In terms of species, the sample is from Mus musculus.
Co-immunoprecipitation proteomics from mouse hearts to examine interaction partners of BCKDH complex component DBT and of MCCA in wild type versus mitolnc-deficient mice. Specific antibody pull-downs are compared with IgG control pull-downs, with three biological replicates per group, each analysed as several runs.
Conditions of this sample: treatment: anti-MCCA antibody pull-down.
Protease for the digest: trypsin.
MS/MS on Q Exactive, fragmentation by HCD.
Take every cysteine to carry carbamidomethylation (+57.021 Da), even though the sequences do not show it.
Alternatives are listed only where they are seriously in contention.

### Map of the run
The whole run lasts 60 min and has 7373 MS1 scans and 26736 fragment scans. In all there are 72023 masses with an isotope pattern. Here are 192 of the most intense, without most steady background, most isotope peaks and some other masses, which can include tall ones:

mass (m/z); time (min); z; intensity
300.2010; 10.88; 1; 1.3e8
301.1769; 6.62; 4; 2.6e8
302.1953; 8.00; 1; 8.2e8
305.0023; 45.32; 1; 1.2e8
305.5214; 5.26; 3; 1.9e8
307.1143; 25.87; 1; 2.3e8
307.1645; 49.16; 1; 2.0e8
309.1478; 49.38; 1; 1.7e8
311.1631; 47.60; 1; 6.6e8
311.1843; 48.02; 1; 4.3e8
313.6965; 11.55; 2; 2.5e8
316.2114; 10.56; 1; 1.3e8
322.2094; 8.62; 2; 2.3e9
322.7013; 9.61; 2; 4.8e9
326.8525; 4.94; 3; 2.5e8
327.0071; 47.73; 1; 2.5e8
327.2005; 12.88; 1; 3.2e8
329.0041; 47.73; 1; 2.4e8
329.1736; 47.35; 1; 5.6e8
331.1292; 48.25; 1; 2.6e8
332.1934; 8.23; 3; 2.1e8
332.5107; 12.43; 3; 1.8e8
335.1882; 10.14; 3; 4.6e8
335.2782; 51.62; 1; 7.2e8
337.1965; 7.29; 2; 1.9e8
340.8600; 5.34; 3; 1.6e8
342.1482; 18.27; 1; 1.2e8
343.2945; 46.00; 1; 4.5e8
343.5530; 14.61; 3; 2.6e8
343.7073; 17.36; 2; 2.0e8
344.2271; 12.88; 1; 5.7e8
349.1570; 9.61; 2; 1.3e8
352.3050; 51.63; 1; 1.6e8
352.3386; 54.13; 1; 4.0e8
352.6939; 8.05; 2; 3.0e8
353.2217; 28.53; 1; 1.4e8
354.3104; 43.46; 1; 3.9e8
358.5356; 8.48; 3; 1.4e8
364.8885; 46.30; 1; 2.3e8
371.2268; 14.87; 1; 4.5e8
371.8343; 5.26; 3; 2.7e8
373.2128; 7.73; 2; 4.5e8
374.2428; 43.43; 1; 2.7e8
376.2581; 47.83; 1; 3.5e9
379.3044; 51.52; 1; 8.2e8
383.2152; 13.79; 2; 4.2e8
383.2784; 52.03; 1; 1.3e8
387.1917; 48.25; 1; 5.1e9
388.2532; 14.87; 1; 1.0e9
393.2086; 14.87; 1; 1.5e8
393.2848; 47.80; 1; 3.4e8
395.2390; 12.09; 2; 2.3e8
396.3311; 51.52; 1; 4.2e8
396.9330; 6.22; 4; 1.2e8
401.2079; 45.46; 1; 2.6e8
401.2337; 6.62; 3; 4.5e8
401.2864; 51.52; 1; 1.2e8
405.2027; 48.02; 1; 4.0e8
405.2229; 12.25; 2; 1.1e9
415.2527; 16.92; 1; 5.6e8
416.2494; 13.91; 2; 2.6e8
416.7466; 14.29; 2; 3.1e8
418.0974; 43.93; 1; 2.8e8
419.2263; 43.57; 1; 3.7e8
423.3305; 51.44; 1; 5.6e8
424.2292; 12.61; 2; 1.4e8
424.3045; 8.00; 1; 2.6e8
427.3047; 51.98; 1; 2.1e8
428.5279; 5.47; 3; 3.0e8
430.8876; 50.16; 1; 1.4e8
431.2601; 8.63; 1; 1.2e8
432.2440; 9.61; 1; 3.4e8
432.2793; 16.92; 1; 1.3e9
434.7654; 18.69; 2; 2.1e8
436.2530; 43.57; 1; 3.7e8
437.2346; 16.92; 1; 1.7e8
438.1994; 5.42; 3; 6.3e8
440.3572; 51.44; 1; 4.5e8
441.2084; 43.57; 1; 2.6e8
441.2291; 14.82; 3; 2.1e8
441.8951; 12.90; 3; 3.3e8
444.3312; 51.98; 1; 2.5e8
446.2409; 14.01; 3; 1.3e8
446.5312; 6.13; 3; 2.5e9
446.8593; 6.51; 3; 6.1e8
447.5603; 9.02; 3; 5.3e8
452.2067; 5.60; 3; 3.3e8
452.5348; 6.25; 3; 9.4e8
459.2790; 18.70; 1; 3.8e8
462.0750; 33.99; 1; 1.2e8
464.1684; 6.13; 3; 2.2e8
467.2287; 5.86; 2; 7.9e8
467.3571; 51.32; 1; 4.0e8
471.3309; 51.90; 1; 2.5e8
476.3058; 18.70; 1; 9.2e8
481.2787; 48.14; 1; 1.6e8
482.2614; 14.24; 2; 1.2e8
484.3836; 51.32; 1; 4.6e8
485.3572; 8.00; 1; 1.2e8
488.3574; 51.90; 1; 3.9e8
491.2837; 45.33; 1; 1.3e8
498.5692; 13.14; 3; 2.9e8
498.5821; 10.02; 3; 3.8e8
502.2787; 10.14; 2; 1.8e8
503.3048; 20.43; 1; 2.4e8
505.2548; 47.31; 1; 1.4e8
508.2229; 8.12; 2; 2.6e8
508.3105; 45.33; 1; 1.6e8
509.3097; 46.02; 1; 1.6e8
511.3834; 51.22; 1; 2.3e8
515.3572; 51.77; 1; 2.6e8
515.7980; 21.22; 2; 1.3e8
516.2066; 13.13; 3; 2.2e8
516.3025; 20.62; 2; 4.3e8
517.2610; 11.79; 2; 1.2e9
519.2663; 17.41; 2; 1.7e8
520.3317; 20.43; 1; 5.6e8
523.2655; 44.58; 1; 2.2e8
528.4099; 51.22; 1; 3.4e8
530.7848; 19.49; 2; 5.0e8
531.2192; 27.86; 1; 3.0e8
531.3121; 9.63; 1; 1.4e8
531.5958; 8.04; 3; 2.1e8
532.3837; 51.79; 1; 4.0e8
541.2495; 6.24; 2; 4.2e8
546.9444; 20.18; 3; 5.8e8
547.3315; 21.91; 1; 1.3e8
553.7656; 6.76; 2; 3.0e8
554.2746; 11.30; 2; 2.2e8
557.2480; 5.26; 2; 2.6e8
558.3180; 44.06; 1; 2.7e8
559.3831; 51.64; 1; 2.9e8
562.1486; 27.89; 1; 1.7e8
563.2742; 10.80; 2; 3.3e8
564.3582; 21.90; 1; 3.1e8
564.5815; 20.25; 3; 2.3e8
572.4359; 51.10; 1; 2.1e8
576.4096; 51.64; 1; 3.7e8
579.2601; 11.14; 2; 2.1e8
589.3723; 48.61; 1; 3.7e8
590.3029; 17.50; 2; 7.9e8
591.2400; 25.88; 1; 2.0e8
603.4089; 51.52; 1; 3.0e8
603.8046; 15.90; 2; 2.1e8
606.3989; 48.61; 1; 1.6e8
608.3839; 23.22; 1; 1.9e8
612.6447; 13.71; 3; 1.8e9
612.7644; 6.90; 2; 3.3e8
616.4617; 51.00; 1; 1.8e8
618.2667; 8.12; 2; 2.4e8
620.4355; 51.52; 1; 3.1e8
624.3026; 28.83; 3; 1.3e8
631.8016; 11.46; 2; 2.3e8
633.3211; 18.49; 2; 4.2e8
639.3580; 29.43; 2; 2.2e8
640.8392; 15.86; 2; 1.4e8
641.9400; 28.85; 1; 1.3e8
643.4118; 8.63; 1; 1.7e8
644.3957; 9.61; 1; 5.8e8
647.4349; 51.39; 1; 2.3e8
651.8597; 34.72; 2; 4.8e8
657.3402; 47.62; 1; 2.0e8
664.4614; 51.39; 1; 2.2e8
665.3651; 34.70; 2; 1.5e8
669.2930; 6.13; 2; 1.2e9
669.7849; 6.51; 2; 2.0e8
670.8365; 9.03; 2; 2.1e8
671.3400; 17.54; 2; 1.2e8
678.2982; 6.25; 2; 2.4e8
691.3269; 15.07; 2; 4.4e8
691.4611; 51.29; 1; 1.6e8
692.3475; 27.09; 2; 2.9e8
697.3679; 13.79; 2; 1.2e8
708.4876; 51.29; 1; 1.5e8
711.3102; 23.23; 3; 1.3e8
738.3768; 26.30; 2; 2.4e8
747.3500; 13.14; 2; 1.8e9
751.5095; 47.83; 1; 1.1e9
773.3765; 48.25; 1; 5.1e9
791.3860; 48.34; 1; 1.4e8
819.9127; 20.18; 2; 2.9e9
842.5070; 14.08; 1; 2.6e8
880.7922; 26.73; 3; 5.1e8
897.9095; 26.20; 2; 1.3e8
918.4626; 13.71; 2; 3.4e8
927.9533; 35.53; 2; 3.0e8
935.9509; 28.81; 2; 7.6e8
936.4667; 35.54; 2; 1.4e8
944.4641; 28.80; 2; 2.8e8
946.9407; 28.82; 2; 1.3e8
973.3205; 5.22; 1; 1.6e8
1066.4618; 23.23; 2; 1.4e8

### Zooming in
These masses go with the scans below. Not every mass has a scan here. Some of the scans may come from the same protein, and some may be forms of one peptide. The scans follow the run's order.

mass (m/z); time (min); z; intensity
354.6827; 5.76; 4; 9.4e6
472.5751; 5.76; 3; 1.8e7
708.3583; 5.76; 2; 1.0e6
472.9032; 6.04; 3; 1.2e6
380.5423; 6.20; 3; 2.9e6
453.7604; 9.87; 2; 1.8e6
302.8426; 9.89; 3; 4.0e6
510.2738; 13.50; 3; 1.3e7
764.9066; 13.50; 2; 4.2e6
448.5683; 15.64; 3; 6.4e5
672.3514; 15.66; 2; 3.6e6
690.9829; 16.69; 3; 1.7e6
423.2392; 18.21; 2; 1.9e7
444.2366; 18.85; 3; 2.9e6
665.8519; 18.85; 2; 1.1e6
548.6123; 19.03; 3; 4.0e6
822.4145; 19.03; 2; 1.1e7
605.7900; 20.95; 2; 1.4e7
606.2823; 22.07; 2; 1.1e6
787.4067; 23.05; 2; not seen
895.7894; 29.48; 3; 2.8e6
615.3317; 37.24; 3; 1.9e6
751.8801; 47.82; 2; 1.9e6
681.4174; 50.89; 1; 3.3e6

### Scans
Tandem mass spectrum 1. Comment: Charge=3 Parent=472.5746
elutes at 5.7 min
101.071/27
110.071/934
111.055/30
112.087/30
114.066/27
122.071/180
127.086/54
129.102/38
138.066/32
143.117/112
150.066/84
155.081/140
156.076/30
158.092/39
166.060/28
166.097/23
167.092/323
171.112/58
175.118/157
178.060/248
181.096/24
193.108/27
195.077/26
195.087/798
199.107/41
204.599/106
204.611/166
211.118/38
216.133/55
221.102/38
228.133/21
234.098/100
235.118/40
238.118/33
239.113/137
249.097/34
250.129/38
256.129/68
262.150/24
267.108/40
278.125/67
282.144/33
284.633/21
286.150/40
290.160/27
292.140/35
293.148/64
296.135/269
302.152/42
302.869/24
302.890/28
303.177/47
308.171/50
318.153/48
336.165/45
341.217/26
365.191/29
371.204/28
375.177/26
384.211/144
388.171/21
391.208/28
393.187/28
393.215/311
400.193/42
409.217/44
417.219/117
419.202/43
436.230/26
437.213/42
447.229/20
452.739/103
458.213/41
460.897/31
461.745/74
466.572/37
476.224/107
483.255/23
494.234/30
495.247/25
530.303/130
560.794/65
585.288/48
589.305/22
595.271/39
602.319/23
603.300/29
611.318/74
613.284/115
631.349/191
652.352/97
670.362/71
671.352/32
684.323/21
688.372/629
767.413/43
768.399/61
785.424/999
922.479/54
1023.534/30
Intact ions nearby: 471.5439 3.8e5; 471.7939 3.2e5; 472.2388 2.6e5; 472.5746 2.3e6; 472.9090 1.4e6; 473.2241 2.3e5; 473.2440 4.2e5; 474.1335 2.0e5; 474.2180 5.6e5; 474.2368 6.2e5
Rank 1: GHTPTHPGTLNQR
Probability: 0.99
Peak assignments: 101.071 [imm(Q)]; 110.071 [imm(H)]; 112.087 [imm(R-NH3)]; 127.086 [PG-CO internal]; 155.081 [PG internal]; 158.092 [y1-NH3]; 167.092 [a2]; 171.112 [TP-CO internal]; 175.118 [y1]; 181.096 [TP-H2O internal]; 195.087 [b2]; 199.107 [TP internal]; 211.118 [HT-CO internal]; 221.102 [HT-H2O internal]; 228.133 [LN internal]; 235.118 [HP internal]; 238.118 [PGT-H2O internal]; 239.113 [HT internal]; 256.129 [PGT internal]; 278.125 [b3-H2O]; 286.150 [y2-NH3]; 292.140 [HPG internal]; 296.135 [b3]; 303.177 [y2]; 318.153 [HTP-H2O internal]; 336.165 [HTP internal]; 365.191 [a4]; 375.177 [b4-H2O]; 384.211 [y7-H2O++]; 393.187 [b4]; 393.215 [y7++]; 400.193 [y3-NH3]; 417.219 [y3]; 437.213 [HTPT internal]; 452.739 [y8-H2O++]; 461.745 [y8++]; 466.572 [precursor-H2O+++]; 476.224 [b5-H2O]; 483.255 [PGTLN internal]; 494.234 [b5]; 530.303 [y4]; 560.794 [y10++]; 602.319 [y11-H2O++]; 611.318 [y11++]; 613.284 [b6-H2O]; 631.349 [y5]; 670.362 [y6-H2O]; 688.372 [y6]; 767.413 [y7-H2O]; 768.399 [y7-NH3]; 785.424 [y7]; 922.479 [y8]; 1023.534 [y9]

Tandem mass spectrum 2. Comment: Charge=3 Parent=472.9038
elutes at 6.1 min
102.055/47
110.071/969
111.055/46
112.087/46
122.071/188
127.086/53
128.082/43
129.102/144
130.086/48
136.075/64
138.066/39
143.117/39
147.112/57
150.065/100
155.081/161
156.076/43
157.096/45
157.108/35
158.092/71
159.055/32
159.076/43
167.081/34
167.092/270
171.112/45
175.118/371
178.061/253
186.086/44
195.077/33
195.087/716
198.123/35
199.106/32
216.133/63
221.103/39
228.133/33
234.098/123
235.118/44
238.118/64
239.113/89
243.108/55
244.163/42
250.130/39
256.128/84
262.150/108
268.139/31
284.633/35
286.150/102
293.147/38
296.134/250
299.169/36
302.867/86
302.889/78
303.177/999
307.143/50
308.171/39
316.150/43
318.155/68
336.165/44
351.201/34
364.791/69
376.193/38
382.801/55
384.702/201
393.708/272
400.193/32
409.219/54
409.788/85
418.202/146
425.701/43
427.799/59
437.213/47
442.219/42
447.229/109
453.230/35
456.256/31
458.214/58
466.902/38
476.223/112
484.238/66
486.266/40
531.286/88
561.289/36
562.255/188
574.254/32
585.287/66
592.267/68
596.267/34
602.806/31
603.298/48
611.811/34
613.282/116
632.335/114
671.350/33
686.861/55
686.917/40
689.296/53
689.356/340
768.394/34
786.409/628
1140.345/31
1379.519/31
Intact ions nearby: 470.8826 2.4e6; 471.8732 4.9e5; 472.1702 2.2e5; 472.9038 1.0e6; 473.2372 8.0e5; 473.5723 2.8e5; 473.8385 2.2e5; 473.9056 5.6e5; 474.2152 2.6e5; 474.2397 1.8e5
Compared with scan 1, the neutral mass is about 0.99 Da heavier. Shared peaks include that scan's b2, b3, y1 and y2. Moved by the same mass: that scan's y3 to 418.202, y4 to 531.286, y5 to 632.335, y6 to 689.356, y7 to 786.409.
Rank 1: GHTPTHPGTLN[Deamidated]QR
Probability: 0.99
Peak assignments: 110.071 [imm(H)]; 112.087 [imm(R-NH3)]; 127.086 [PG-CO internal]; 155.081 [PG internal]; 157.108 [y1-H2O]; 158.092 [y1-NH3]; 159.076 [GT internal]; 167.092 [a2]; 171.112 [TP-CO internal]; 175.118 [y1]; 195.087 [b2]; 199.106 [TP internal]; 221.103 [HT-H2O internal]; 235.118 [HP internal]; 238.118 [PGT-H2O internal]; 239.113 [HT internal]; 256.128 [PGT internal]; 268.139 [a3]; 286.150 [y2-NH3]; 296.134 [b3]; 303.177 [y2]; 307.143 [b6-H2O++]; 316.150 [b6++]; 318.155 [HTP-H2O internal]; 336.165 [HTP internal]; 384.702 [y7-H2O++]; 393.708 [y7++]; 400.193 [y3-H2O]; 418.202 [y3]; 437.213 [HTPT internal]; 453.230 [y8-H2O++]; 466.902 [precursor-H2O+++]; 476.223 [b5-H2O]; 484.238 [PGTLN[Deamidated] internal]; 531.286 [y4]; 561.289 [y10++]; 602.806 [y11-H2O++]; 603.298 [y11-NH3++]; 611.811 [y11++]; 613.282 [b6-H2O]; 632.335 [y5]; 671.350 [y6-H2O]; 689.356 [y6]; 768.394 [y7-H2O]; 786.409 [y7]

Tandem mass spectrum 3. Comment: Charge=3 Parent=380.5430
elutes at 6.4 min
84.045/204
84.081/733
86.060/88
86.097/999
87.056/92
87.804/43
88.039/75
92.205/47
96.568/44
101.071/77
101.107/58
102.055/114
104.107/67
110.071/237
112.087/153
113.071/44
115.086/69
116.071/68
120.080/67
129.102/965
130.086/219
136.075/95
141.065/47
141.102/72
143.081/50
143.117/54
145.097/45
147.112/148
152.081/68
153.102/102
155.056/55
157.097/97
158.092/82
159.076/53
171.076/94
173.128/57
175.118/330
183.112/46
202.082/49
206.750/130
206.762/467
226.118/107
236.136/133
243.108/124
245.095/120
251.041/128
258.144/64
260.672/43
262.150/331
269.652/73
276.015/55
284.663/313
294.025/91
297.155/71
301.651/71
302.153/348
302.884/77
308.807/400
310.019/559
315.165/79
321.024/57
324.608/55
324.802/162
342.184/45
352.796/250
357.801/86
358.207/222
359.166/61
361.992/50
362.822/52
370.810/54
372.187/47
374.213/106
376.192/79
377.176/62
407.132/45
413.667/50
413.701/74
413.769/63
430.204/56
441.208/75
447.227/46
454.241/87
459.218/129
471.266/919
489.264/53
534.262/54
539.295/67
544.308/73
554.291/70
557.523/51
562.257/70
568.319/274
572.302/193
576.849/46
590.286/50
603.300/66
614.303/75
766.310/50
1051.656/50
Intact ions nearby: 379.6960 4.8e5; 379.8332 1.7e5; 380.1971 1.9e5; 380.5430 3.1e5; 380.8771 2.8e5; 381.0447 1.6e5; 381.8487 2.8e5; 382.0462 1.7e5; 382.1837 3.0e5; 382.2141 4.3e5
Rank 1: KEGGSLPPQAR
Probability: 0.99
Peak assignments: 84.045 [imm(E-H2O)]; 84.081 [imm(K-NH3)]; 86.097 [imm(L/I)]; 101.071 [imm(Q)]; 101.107 [a1]; 102.055 [imm(E)]; 112.087 [imm(R-NH3)]; 158.092 [y1-NH3]; 175.118 [y1]; 202.082 [GGS internal]; 236.136 [y4++]; 258.144 [b2]; 284.663 [y5++]; 297.155 [b3-H2O]; 315.165 [b3]; 372.187 [b4]; 374.213 [y3]; 441.208 [b5-H2O]; 454.241 [y4-NH3]; 459.218 [b5]; 471.266 [y4]; 544.308 [a6]; 554.291 [b6-H2O]; 568.319 [y5]; 572.302 [b6]

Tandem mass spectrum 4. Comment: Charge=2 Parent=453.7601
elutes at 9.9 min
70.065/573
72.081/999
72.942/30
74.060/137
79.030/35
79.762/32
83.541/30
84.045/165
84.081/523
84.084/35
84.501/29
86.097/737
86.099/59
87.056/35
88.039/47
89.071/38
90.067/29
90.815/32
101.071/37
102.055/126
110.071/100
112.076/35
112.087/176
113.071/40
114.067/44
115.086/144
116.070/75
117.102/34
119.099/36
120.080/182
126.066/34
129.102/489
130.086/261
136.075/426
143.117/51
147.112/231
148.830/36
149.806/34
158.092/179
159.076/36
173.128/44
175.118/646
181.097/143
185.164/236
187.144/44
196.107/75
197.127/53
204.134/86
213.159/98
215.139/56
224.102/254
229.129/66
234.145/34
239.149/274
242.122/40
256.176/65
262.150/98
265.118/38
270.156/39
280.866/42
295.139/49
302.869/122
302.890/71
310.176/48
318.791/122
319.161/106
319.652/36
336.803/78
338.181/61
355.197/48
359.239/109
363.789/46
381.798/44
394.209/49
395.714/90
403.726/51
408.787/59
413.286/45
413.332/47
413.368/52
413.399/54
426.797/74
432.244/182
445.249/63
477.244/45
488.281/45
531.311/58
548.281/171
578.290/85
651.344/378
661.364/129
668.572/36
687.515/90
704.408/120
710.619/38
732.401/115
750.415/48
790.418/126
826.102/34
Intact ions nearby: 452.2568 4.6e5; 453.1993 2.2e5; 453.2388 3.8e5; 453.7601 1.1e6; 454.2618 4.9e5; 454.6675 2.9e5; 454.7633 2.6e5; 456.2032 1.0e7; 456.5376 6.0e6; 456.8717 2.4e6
Rank 1: VRYELAR
Probability: 0.95
Peak assignments: 72.081 [imm(V)]; 84.045 [imm(E-H2O)]; 86.097 [imm(L/I)]; 102.055 [imm(E)]; 112.087 [imm(R-NH3)]; 136.075 [imm(Y)]; 158.092 [y1-NH3]; 175.118 [y1]; 229.129 [y2-NH3]; 239.149 [b2-NH3]; 256.176 [b2]; 359.239 [y3]; 395.714 [y6-NH3++]; 445.249 [precursor-NH3++]; 488.281 [y4]; 548.281 [b4]; 651.344 [y5]; 661.364 [b5]; 704.408 [a6]; 732.401 [b6]; 790.418 [y6-NH3]

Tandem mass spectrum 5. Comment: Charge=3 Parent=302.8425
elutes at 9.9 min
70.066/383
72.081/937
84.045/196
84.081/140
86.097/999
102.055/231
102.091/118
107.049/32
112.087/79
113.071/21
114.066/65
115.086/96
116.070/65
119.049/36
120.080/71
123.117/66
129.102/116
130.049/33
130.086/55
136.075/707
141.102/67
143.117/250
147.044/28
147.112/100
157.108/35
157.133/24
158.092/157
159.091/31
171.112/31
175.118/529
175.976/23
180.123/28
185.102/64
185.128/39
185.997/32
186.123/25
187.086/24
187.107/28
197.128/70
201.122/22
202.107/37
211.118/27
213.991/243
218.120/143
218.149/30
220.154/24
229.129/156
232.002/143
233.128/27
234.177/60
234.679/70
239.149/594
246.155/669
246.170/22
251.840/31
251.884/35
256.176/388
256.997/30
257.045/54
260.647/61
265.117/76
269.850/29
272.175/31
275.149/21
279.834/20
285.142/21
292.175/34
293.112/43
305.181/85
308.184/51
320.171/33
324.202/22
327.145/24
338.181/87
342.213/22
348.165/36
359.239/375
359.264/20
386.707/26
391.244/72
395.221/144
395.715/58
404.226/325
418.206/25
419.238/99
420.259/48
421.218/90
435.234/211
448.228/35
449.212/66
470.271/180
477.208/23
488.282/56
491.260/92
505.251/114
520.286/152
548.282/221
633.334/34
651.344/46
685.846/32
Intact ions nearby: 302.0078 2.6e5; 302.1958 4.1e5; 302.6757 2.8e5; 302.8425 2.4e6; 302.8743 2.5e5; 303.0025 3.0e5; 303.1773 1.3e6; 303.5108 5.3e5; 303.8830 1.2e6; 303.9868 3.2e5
The same neutral mass as scan 4, at another charge and at about the same time. The peaks in common include that scan's b2, b4, y1, y3, y4 and y5.
Rank 1: VRYELAR
Probability: 0.99
Peak assignments: 72.081 [imm(V)]; 84.045 [imm(E-H2O)]; 86.097 [imm(L/I)]; 102.055 [imm(E)]; 112.087 [imm(R-NH3)]; 120.080 [b2-NH3++]; 136.075 [imm(Y)]; 157.108 [y1-H2O]; 157.133 [LA-CO internal]; 158.092 [y1-NH3]; 175.118 [y1]; 180.123 [y3++]; 185.128 [LA internal]; 229.129 [y2-NH3]; 239.149 [b2-NH3]; 246.155 [y2]; 256.176 [b2]; 265.117 [YE-CO internal]; 292.175 [RY-CO internal]; 293.112 [YE internal]; 320.171 [RY internal]; 342.213 [y3-NH3]; 359.239 [y3]; 391.244 [a3]; 395.221 [y6-H2O++]; 395.715 [y6-NH3++]; 404.226 [y6++]; 419.238 [b3]; 449.212 [RYE internal]; 470.271 [y4-H2O]; 488.282 [y4]; 520.286 [a4]; 548.282 [b4]; 633.334 [y5-H2O]; 651.344 [y5]

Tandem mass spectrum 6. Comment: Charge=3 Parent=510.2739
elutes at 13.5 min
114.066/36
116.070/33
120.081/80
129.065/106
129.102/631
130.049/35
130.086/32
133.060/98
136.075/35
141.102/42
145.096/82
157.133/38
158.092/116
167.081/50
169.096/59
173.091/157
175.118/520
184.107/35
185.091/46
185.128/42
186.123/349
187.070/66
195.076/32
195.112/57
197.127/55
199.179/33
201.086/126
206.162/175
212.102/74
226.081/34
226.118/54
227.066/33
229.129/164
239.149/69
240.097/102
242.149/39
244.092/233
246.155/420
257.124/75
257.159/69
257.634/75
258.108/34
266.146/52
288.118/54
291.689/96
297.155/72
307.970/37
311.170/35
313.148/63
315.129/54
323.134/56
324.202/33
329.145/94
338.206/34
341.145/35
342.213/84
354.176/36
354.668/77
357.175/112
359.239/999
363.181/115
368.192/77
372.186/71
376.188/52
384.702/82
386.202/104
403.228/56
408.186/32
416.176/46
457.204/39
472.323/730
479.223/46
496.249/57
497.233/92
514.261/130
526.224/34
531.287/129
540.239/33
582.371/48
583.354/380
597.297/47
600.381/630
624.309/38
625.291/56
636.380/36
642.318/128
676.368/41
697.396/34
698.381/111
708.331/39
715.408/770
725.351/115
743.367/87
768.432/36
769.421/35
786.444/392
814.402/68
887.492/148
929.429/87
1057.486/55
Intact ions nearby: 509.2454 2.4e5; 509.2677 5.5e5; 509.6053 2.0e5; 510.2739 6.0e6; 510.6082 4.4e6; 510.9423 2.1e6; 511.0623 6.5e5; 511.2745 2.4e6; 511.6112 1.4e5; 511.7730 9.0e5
Rank 1: GKAEQQTADQLLAR
Probability: 0.99
Peak assignments: 120.081 [b3-H2O++]; 145.096 [TA-CO internal]; 157.133 [LA-CO internal]; 158.092 [y1-NH3]; 169.096 [b2-NH3]; 173.091 [TA internal]; 175.118 [y1]; 185.091 [b4-NH3++]; 185.128 [LA internal]; 186.123 [b2]; 187.070 [AD internal]; 201.086 [AE internal]; 229.129 [y2-NH3]; 239.149 [b3-H2O]; 240.097 [EQ-H2O internal]; 242.149 [QL internal]; 244.092 [DQ internal]; 246.155 [y2]; 257.124 [QQ internal]; 257.159 [b3]; 257.634 [b5++]; 258.108 [EQ internal]; 288.118 [TAD internal]; 313.148 [b6-NH3++]; 315.129 [ADQ internal]; 329.145 [AEQ internal]; 342.213 [y3-NH3]; 357.175 [DQL internal]; 359.239 [y3]; 363.181 [b7-H2O++]; 368.192 [b4-H2O]; 372.186 [b7++]; 386.202 [b4]; 416.176 [QTAD internal]; 457.204 [AEQQ internal]; 472.323 [y4]; 496.249 [b5-H2O]; 497.233 [b5-NH3]; 514.261 [b5]; 583.354 [y5-NH3]; 600.381 [y5]; 624.309 [b6-H2O]; 625.291 [b6-NH3]; 642.318 [b6]; 697.396 [y6-H2O]; 698.381 [y6-NH3]; 715.408 [y6]; 725.351 [b7-H2O]; 743.367 [b7]; 768.432 [y7-H2O]; 769.421 [y7-NH3]; 786.444 [y7]; 814.402 [b8]; 887.492 [y8]; 929.429 [b9]; 1057.486 [b10]

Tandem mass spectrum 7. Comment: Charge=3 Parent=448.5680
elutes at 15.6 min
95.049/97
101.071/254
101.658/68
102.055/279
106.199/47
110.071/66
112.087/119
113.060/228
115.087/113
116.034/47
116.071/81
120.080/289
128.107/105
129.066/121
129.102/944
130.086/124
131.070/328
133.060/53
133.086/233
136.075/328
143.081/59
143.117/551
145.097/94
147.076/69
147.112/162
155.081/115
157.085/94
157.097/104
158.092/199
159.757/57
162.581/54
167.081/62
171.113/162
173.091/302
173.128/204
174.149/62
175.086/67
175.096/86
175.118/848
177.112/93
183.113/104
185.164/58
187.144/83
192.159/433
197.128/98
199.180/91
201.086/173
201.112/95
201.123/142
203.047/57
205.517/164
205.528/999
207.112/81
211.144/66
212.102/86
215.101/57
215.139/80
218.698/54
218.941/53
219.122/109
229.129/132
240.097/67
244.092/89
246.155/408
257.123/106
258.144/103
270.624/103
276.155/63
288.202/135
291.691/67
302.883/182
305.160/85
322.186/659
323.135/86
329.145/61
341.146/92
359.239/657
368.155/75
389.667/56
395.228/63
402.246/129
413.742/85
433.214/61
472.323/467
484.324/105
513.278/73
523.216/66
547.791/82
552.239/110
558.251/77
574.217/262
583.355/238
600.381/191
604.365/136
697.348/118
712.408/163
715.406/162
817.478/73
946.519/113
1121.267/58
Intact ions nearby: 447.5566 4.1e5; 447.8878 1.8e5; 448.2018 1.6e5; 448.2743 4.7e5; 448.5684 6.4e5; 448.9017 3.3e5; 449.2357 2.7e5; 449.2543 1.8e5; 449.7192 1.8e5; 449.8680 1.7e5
Against scan 6, this peptide measures about 185.12 Da lighter. Recurring here: that scan's y1, y2, y3, y4, y5 and y6. Shifted by that mass: scan 6's b4 to 201.086 (b2 here), b5 to 329.145 (b3 here), b7 to 558.251 (b5 here).
Rank 1: AEQQTADQLLAR
Probability: 0.99
Peak assignments: 101.071 [imm(Q)]; 102.055 [imm(E)]; 112.087 [imm(R-NH3)]; 158.092 [y1-NH3]; 173.091 [a2]; 175.118 [y1]; 201.086 [b2]; 229.129 [y2-NH3]; 246.155 [y2]; 329.145 [b3]; 359.239 [y3]; 472.323 [y4]; 558.251 [b5]; 583.355 [y5-NH3]; 600.381 [y5]; 715.406 [y6]

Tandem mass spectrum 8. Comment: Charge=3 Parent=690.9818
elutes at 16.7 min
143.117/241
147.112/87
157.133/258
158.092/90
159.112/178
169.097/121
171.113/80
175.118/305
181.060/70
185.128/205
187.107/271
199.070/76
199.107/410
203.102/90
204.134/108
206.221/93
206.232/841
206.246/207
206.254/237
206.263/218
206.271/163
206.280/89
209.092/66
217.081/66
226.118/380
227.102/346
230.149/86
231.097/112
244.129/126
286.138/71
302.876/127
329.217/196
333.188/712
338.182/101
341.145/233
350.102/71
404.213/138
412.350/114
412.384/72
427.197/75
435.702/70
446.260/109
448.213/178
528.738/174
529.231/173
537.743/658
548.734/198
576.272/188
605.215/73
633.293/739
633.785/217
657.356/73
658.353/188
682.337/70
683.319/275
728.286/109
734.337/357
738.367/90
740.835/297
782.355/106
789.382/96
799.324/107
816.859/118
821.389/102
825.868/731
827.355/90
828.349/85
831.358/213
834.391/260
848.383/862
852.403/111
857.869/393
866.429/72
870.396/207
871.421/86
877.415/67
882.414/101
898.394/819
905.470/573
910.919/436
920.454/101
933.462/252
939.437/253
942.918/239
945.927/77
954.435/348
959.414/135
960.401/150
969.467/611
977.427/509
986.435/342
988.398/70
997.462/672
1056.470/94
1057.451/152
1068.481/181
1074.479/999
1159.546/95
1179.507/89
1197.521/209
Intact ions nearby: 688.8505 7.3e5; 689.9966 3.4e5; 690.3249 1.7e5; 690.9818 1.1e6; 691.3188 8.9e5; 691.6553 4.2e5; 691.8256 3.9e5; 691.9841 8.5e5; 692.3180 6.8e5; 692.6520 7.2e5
Rank 1: VSGISM[Oxidation]DVAVPENTGQDSAR, carrying a sodium ion in place of a proton (+21.982 Da) at an undetermined site
Probability: 0.90
Peak assignments: 143.117 [GI-CO internal]; 158.092 [y1-NH3]; 159.112 [a2]; 169.097 [b2-H2O]; 171.113 [GI internal]; 175.118 [y1]; 187.107 [b2]; 199.107 [PE-CO internal]; 209.092 [PE-H2O internal]; 226.118 [b3-H2O]; 227.102 [PE internal]; 244.129 [b3]; 333.188 [y3]; 341.145 [PEN internal]; 448.213 [y4]; 528.738 [y10-H2O++]; 529.231 [y10-NH3++]; 537.743 [y10++]; 576.272 [y5]; 633.293 [y6]; 728.286 [b7]; 734.337 [y7]; 740.835 [y14++]; 825.868 [y16-CH4SO++]; 827.355 [b8]; 831.358 [y8-NH3]; 834.391 [b9-CH4SO]; 848.383 [y8]; 857.869 [y16++]; 870.396 [a9]; 898.394 [b9]; 910.919 [y18-CH4SO++]; 933.462 [b10-CH4SO]; 942.918 [y18++]; 954.435 [y19-CH4SO++]; 959.414 [y9-H2O]; 960.401 [y9-NH3]; 969.467 [a10]; 977.427 [y9]; 986.435 [y19++]; 997.462 [b10]; 1056.470 [y10-H2O]; 1057.451 [y10-NH3]; 1074.479 [y10]

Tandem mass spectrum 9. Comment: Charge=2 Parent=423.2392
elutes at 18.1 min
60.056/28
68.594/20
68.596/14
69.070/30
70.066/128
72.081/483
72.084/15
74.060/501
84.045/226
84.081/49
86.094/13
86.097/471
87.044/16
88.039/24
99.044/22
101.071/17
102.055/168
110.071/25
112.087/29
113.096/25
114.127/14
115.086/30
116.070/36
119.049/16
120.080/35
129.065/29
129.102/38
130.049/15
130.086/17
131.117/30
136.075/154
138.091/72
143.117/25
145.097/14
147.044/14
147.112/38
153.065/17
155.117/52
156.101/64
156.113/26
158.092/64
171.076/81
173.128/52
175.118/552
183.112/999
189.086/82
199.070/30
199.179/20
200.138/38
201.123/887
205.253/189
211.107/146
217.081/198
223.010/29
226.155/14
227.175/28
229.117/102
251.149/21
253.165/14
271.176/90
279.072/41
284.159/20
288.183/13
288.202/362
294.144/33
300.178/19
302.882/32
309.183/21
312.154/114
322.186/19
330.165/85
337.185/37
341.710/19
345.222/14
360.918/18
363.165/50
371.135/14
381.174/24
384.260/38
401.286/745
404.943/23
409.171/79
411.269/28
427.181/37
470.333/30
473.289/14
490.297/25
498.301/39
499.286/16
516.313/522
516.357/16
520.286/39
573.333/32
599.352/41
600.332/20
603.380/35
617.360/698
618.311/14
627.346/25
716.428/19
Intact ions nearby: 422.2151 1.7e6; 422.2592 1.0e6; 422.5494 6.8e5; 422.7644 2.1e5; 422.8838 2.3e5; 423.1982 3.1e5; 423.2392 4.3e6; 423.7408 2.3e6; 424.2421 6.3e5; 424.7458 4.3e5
Rank 1: EVTDLLR
Probability: 0.99
Peak assignments: 72.081 [imm(V)]; 74.060 [imm(T)]; 84.045 [imm(E-H2O)]; 86.097 [imm(L/I)]; 88.039 [imm(D)]; 102.055 [a1]; 112.087 [imm(R-NH3)]; 158.092 [y1-NH3]; 175.118 [y1]; 189.086 [TD-CO internal]; 199.070 [TD-H2O internal]; 199.179 [LL-CO internal]; 201.123 [a2]; 211.107 [b2-H2O]; 217.081 [TD internal]; 227.175 [LL internal]; 229.117 [b2]; 271.176 [y2-NH3]; 288.202 [y2]; 300.178 [y5-H2O++]; 309.183 [y5++]; 312.154 [b3-H2O]; 330.165 [b3]; 384.260 [y3-NH3]; 401.286 [y3]; 427.181 [b4-H2O]; 498.301 [y4-H2O]; 499.286 [y4-NH3]; 516.313 [y4]; 599.352 [y5-H2O]; 600.332 [y5-NH3]; 617.360 [y5]; 716.428 [y6]

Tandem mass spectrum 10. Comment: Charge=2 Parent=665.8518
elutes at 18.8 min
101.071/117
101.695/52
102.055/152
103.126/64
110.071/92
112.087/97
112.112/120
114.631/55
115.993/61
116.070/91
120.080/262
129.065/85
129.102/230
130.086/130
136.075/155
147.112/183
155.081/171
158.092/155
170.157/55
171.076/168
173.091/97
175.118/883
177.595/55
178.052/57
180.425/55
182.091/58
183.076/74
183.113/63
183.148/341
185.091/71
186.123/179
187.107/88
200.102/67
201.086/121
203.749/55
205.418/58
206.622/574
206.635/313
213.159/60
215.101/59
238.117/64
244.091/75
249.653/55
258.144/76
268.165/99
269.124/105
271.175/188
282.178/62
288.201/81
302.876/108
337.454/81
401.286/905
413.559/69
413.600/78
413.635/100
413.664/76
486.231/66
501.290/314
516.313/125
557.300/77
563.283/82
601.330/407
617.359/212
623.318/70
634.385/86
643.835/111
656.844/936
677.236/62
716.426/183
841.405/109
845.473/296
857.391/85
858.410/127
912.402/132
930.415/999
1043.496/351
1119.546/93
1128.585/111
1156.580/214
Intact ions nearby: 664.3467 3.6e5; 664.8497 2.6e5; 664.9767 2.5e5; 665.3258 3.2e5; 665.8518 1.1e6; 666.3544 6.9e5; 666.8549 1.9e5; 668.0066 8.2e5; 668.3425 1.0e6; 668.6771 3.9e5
Against scan 9, this peptide measures about 485.23 Da heavier. Recurring here: scan 9's y1, y2, y3, y4, y5 and y6.
Rank 1: EAEREVTDLLR
Probability: 0.99
Peak assignments: 102.055 [a1]; 112.087 [imm(R-NH3)]; 158.092 [y1-NH3]; 173.091 [a2]; 175.118 [y1]; 183.076 [b2-H2O]; 201.086 [b2]; 271.175 [y2-NH3]; 288.201 [y2]; 401.286 [y3]; 486.231 [b4]; 501.290 [y8++]; 516.313 [y4]; 557.300 [y9-NH3++]; 601.330 [y10++]; 617.359 [y5]; 656.844 [precursor-H2O++]; 716.426 [y6]; 845.473 [y7]; 912.402 [b8-H2O]; 930.415 [b8]; 1043.496 [b9]; 1128.585 [a10]; 1156.580 [b10]

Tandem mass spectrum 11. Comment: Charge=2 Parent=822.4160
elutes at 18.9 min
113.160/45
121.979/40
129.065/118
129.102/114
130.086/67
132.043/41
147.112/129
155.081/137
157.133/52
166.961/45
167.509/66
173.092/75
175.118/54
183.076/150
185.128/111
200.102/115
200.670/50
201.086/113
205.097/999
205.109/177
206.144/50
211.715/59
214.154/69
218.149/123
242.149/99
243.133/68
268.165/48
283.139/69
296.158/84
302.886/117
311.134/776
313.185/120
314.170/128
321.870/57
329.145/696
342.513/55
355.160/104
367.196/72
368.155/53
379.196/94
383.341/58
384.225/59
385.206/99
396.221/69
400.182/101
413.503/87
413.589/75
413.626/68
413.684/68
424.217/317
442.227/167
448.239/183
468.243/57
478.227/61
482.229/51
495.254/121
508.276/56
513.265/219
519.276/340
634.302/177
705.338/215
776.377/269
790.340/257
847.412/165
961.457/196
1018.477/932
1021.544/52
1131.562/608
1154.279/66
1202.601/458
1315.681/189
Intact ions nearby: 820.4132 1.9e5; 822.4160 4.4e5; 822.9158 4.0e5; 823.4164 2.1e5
Rank 1: EAQLALGNAAADATEAK
Probability: 0.99
Peak assignments: 129.102 [y1-H2O]; 130.086 [y1-NH3]; 147.112 [y1]; 157.133 [LA-CO internal]; 173.092 [a2]; 183.076 [b2-H2O]; 185.128 [LA internal]; 200.102 [AQ internal]; 201.086 [b2]; 214.154 [QL-CO internal]; 218.149 [y2]; 242.149 [QL internal]; 311.134 [b3-H2O]; 313.185 [AQL internal]; 329.145 [b3]; 384.225 [AQLA internal]; 442.227 [b4]; 448.239 [y4]; 495.254 [b5-H2O]; 513.265 [b5]; 519.276 [y5]; 634.302 [y6]; 705.338 [y7]; 776.377 [y8]; 847.412 [y9]; 961.457 [y10]; 1018.477 [y11]; 1131.562 [y12]; 1202.601 [y13]; 1315.681 [y14]

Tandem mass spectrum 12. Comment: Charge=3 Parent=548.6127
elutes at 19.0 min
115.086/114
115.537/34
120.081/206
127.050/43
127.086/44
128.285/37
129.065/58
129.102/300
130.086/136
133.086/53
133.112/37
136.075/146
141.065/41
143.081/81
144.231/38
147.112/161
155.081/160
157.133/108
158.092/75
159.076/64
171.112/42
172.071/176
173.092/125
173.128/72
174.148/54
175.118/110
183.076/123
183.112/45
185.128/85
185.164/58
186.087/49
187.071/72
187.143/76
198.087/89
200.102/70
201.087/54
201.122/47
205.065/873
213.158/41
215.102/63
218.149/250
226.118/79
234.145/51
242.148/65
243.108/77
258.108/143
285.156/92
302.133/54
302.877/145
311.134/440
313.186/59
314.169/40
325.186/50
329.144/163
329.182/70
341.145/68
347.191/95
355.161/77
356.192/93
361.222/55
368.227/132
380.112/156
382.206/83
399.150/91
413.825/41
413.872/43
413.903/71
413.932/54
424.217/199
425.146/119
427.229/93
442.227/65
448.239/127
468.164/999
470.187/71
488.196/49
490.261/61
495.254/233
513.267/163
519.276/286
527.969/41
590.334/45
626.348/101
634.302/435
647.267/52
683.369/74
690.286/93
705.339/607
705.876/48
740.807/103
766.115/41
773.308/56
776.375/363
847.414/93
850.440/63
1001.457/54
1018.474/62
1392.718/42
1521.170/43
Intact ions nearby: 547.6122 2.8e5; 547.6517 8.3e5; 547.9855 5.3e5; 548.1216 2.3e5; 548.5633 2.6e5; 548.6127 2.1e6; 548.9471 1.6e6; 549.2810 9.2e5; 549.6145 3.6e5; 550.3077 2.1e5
The same neutral mass as scan 11, in a different charge state and at about the same time. Recurring here: scan 11's y2, y4, y5, y6, y7, y8, y9 and y11.
Rank 1: EAQLALGNAAADATEAK
Probability: 0.99
Peak assignments: 129.102 [y1-H2O]; 130.086 [y1-NH3]; 147.112 [y1]; 173.092 [a2]; 183.076 [b2-H2O]; 201.087 [b2]; 201.122 [y2-NH3]; 218.149 [y2]; 242.148 [ALG internal]; 243.108 [GNA internal]; 258.108 [AAD internal]; 285.156 [LGN internal]; 302.133 [ATE internal]; 311.134 [b3-H2O]; 313.186 [AQL internal]; 329.144 [b3]; 329.182 [y3-H2O]; 347.191 [y3]; 356.192 [ALGN internal]; 442.227 [b4]; 448.239 [y4]; 495.254 [b5-H2O]; 513.267 [b5]; 519.276 [y5]; 626.348 [b6]; 634.302 [y6]; 683.369 [b7]; 705.339 [y7]; 776.375 [y8]; 847.414 [y9]; 850.440 [b9-H2O]; 1001.457 [y11-NH3]; 1018.474 [y11]

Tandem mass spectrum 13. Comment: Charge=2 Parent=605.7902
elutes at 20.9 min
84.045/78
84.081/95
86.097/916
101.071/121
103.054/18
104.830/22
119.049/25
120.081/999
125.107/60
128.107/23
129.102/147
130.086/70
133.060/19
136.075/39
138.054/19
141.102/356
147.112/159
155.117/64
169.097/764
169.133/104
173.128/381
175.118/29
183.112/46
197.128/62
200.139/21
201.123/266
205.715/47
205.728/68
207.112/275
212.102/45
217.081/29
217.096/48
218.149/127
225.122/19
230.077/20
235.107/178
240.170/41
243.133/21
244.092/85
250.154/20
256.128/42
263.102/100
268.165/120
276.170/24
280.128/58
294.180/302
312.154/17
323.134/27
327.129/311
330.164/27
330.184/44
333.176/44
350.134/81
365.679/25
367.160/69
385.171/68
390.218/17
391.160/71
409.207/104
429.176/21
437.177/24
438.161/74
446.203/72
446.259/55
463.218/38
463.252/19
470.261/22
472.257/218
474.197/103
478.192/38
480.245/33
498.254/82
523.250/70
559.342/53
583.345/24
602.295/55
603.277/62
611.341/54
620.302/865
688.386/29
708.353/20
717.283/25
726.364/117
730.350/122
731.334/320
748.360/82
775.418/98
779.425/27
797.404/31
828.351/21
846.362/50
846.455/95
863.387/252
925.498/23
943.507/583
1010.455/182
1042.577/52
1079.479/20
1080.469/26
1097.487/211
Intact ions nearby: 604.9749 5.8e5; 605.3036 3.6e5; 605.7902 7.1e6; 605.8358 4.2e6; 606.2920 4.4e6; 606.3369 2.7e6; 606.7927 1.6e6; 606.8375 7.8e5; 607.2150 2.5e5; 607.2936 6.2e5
Rank 1: LSFDQPNDFK
Probability: 0.99
Peak assignments: 84.045 [imm(Q-NH3)]; 84.081 [imm(K-NH3)]; 86.097 [imm(L/I)]; 101.071 [imm(Q)]; 120.081 [imm(F)]; 129.102 [y1-H2O]; 130.086 [y1-NH3]; 147.112 [y1]; 173.128 [a2]; 183.112 [b2-H2O]; 201.123 [b2]; 207.112 [SF-CO internal]; 212.102 [PN internal]; 217.096 [SF-H2O internal]; 230.077 [ND internal]; 235.107 [SF internal]; 244.092 [DQ internal]; 263.102 [FD internal]; 276.170 [y2-H2O]; 294.180 [y2]; 327.129 [PND internal]; 330.184 [b3-H2O]; 350.134 [SFD internal]; 365.679 [y6-H2O++]; 391.160 [FDQ internal]; 409.207 [y3]; 463.218 [b4]; 474.197 [PNDF internal]; 478.192 [SFDQ internal]; 523.250 [y4]; 602.295 [y5-H2O]; 603.277 [y5-NH3]; 620.302 [y5]; 730.350 [y6-H2O]; 731.334 [y6-NH3]; 748.360 [y6]; 846.362 [y7-NH3]; 863.387 [y7]; 1010.455 [y8]; 1079.479 [y9-H2O]; 1080.469 [y9-NH3]; 1097.487 [y9]

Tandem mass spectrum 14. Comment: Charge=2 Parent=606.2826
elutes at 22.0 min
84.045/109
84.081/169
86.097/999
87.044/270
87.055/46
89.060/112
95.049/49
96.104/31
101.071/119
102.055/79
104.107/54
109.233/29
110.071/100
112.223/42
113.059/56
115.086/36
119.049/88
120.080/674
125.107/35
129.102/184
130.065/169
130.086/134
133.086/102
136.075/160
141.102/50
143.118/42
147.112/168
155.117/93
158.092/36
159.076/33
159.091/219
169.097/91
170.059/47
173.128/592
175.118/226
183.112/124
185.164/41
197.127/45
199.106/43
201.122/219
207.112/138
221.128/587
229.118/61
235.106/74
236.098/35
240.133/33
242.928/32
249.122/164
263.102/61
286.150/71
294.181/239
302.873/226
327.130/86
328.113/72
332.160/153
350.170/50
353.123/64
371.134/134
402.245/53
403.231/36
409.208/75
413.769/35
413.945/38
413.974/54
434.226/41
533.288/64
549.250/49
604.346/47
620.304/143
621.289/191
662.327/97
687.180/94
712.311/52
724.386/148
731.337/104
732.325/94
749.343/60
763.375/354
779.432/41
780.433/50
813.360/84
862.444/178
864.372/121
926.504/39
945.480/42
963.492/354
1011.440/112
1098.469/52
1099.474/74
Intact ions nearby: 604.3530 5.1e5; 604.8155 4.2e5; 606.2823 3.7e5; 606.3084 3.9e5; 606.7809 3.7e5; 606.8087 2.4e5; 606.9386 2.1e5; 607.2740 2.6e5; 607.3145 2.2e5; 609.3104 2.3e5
Compared with scan 13, the neutral mass is about 0.98 Da heavier. The peaks in common include that scan's b2, y1, y2 and y3. Moved by the same mass: that scan's y5 to 621.289, y6 to 749.343, y7 to 864.372, y8 to 1011.440, y9 to 1098.469.
Rank 1: LSFDQPN[Deamidated]DFK
Probability: 0.75
Could also be: LSFDQ[Deamidated]PNDFK (0.20)
Localization is not certain.
Peak assignments for the leading candidate: 84.045 [imm(Q-NH3)]; 84.081 [imm(K-NH3)]; 86.097 [imm(L/I)]; 101.071 [imm(Q)]; 120.080 [imm(F)]; 129.102 [y1-H2O]; 130.086 [y1-NH3]; 147.112 [y1]; 173.128 [a2]; 183.112 [b2-H2O]; 201.122 [b2]; 294.181 [y2]; 328.113 [PN[Deamidated]D internal]; 409.208 [y3]; 621.289 [y5]; 731.337 [y6-H2O]; 732.325 [y6-NH3]; 749.343 [y6]; 864.372 [y7]; 1011.440 [y8]; 1098.469 [y9]

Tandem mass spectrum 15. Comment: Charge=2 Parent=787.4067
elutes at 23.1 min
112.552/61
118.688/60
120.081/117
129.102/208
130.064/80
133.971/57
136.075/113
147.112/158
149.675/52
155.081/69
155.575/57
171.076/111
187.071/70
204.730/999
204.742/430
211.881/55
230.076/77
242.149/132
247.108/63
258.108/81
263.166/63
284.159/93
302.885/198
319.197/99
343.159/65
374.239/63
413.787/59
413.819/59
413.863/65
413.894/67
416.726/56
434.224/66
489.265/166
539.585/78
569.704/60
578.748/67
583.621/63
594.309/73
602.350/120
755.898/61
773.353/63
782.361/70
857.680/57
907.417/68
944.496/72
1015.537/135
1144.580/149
Rank 1: STLQEANDILN[Deamidated]NLK
Probability: 0.95
Peak assignments: 129.102 [y1-H2O]; 147.112 [y1]; 171.076 [b2-H2O]; 284.159 [b3-H2O]; 343.159 [NDI internal]; 374.239 [y3]; 489.265 [y4]; 602.350 [y5]; 944.496 [y8]; 1015.537 [y9]; 1144.580 [y10]

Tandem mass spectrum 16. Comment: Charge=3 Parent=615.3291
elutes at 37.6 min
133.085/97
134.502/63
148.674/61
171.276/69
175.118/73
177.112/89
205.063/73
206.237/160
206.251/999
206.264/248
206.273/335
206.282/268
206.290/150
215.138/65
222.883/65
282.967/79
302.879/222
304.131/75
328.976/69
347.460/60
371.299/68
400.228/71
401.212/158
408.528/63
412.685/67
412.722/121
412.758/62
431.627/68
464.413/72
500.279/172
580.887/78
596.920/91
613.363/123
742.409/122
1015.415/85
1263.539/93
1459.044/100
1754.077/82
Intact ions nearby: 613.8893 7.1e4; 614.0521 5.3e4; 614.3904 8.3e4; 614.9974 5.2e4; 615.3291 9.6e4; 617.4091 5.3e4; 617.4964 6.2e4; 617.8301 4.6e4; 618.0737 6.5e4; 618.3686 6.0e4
Rank 1: GM[Oxidation]VFGIPDGVLELVPQ[Deamidated]R
Probability: 0.85
Peak assignments: 175.118 [y1]; 205.063 [b2]; 304.131 [b3]; 401.212 [y3]; 500.279 [y4]; 613.363 [y5]; 742.409 [y6]

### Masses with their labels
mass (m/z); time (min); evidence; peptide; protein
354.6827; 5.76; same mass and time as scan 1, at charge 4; GHTPTHPGTLNQR; Hspg2
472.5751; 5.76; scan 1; GHTPTHPGTLNQR; Hspg2
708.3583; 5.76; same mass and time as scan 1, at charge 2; GHTPTHPGTLNQR; Hspg2
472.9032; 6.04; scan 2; GHTPTHPGTLN[Deamidated]QR; Hspg2
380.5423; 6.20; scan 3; KEGGSLPPQAR; a variant or close relative of Hspg2
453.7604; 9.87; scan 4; VRYELAR; Hspg2
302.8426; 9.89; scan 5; VRYELAR; Hspg2
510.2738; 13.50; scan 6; GKAEQQTADQLLAR; Lamc1
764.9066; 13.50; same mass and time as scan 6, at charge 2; GKAEQQTADQLLAR; Lamc1
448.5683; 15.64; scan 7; AEQQTADQLLAR; Lamc1
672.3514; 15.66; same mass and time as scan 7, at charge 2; AEQQTADQLLAR; Lamc1
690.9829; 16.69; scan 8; VSGISM[Oxidation]DVAVPENTGQDSAR plus a sodium ion in place of a proton (+21.982 Da), site not determined; a variant or close relative of Hspg2
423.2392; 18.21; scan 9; EVTDLLR; Lamc1 (or a close relative)
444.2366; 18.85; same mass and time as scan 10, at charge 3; EAEREVTDLLR; Lamc1
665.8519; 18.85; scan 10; EAEREVTDLLR; Lamc1
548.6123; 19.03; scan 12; EAQLALGNAAADATEAK; Lamc1
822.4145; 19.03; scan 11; EAQLALGNAAADATEAK; Lamc1
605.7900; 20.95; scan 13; LSFDQPNDFK; Hspg2
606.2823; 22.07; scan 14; LSFDQPN[Deamidated]DFK (site uncertain); Hspg2
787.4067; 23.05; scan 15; STLQEANDILN[Deamidated]NLK; Lamc1
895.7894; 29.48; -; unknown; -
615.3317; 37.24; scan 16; GM[Oxidation]VFGIPDGVLELVPQ[Deamidated]R; Hspg2
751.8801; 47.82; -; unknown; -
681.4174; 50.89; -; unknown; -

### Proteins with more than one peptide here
- Scans 1, 2, 3, 4, 5, 8, 13, 14 and 16: 6 peptides of Basement membrane-specific heparan sulfate proteoglycan core protein (Hspg2, Q05793) or of its close relatives.
- Scans 6, 7, 9, 10, 11, 12 and 15: 6 peptides of Laminin subunit gamma-1 (Lamc1, P02468). These scans cover residues 1075-1085, 1326-1339, 1356-1369 and 1405-1421 of its 1607 residues. 1 of the peptides could also come from a close relative.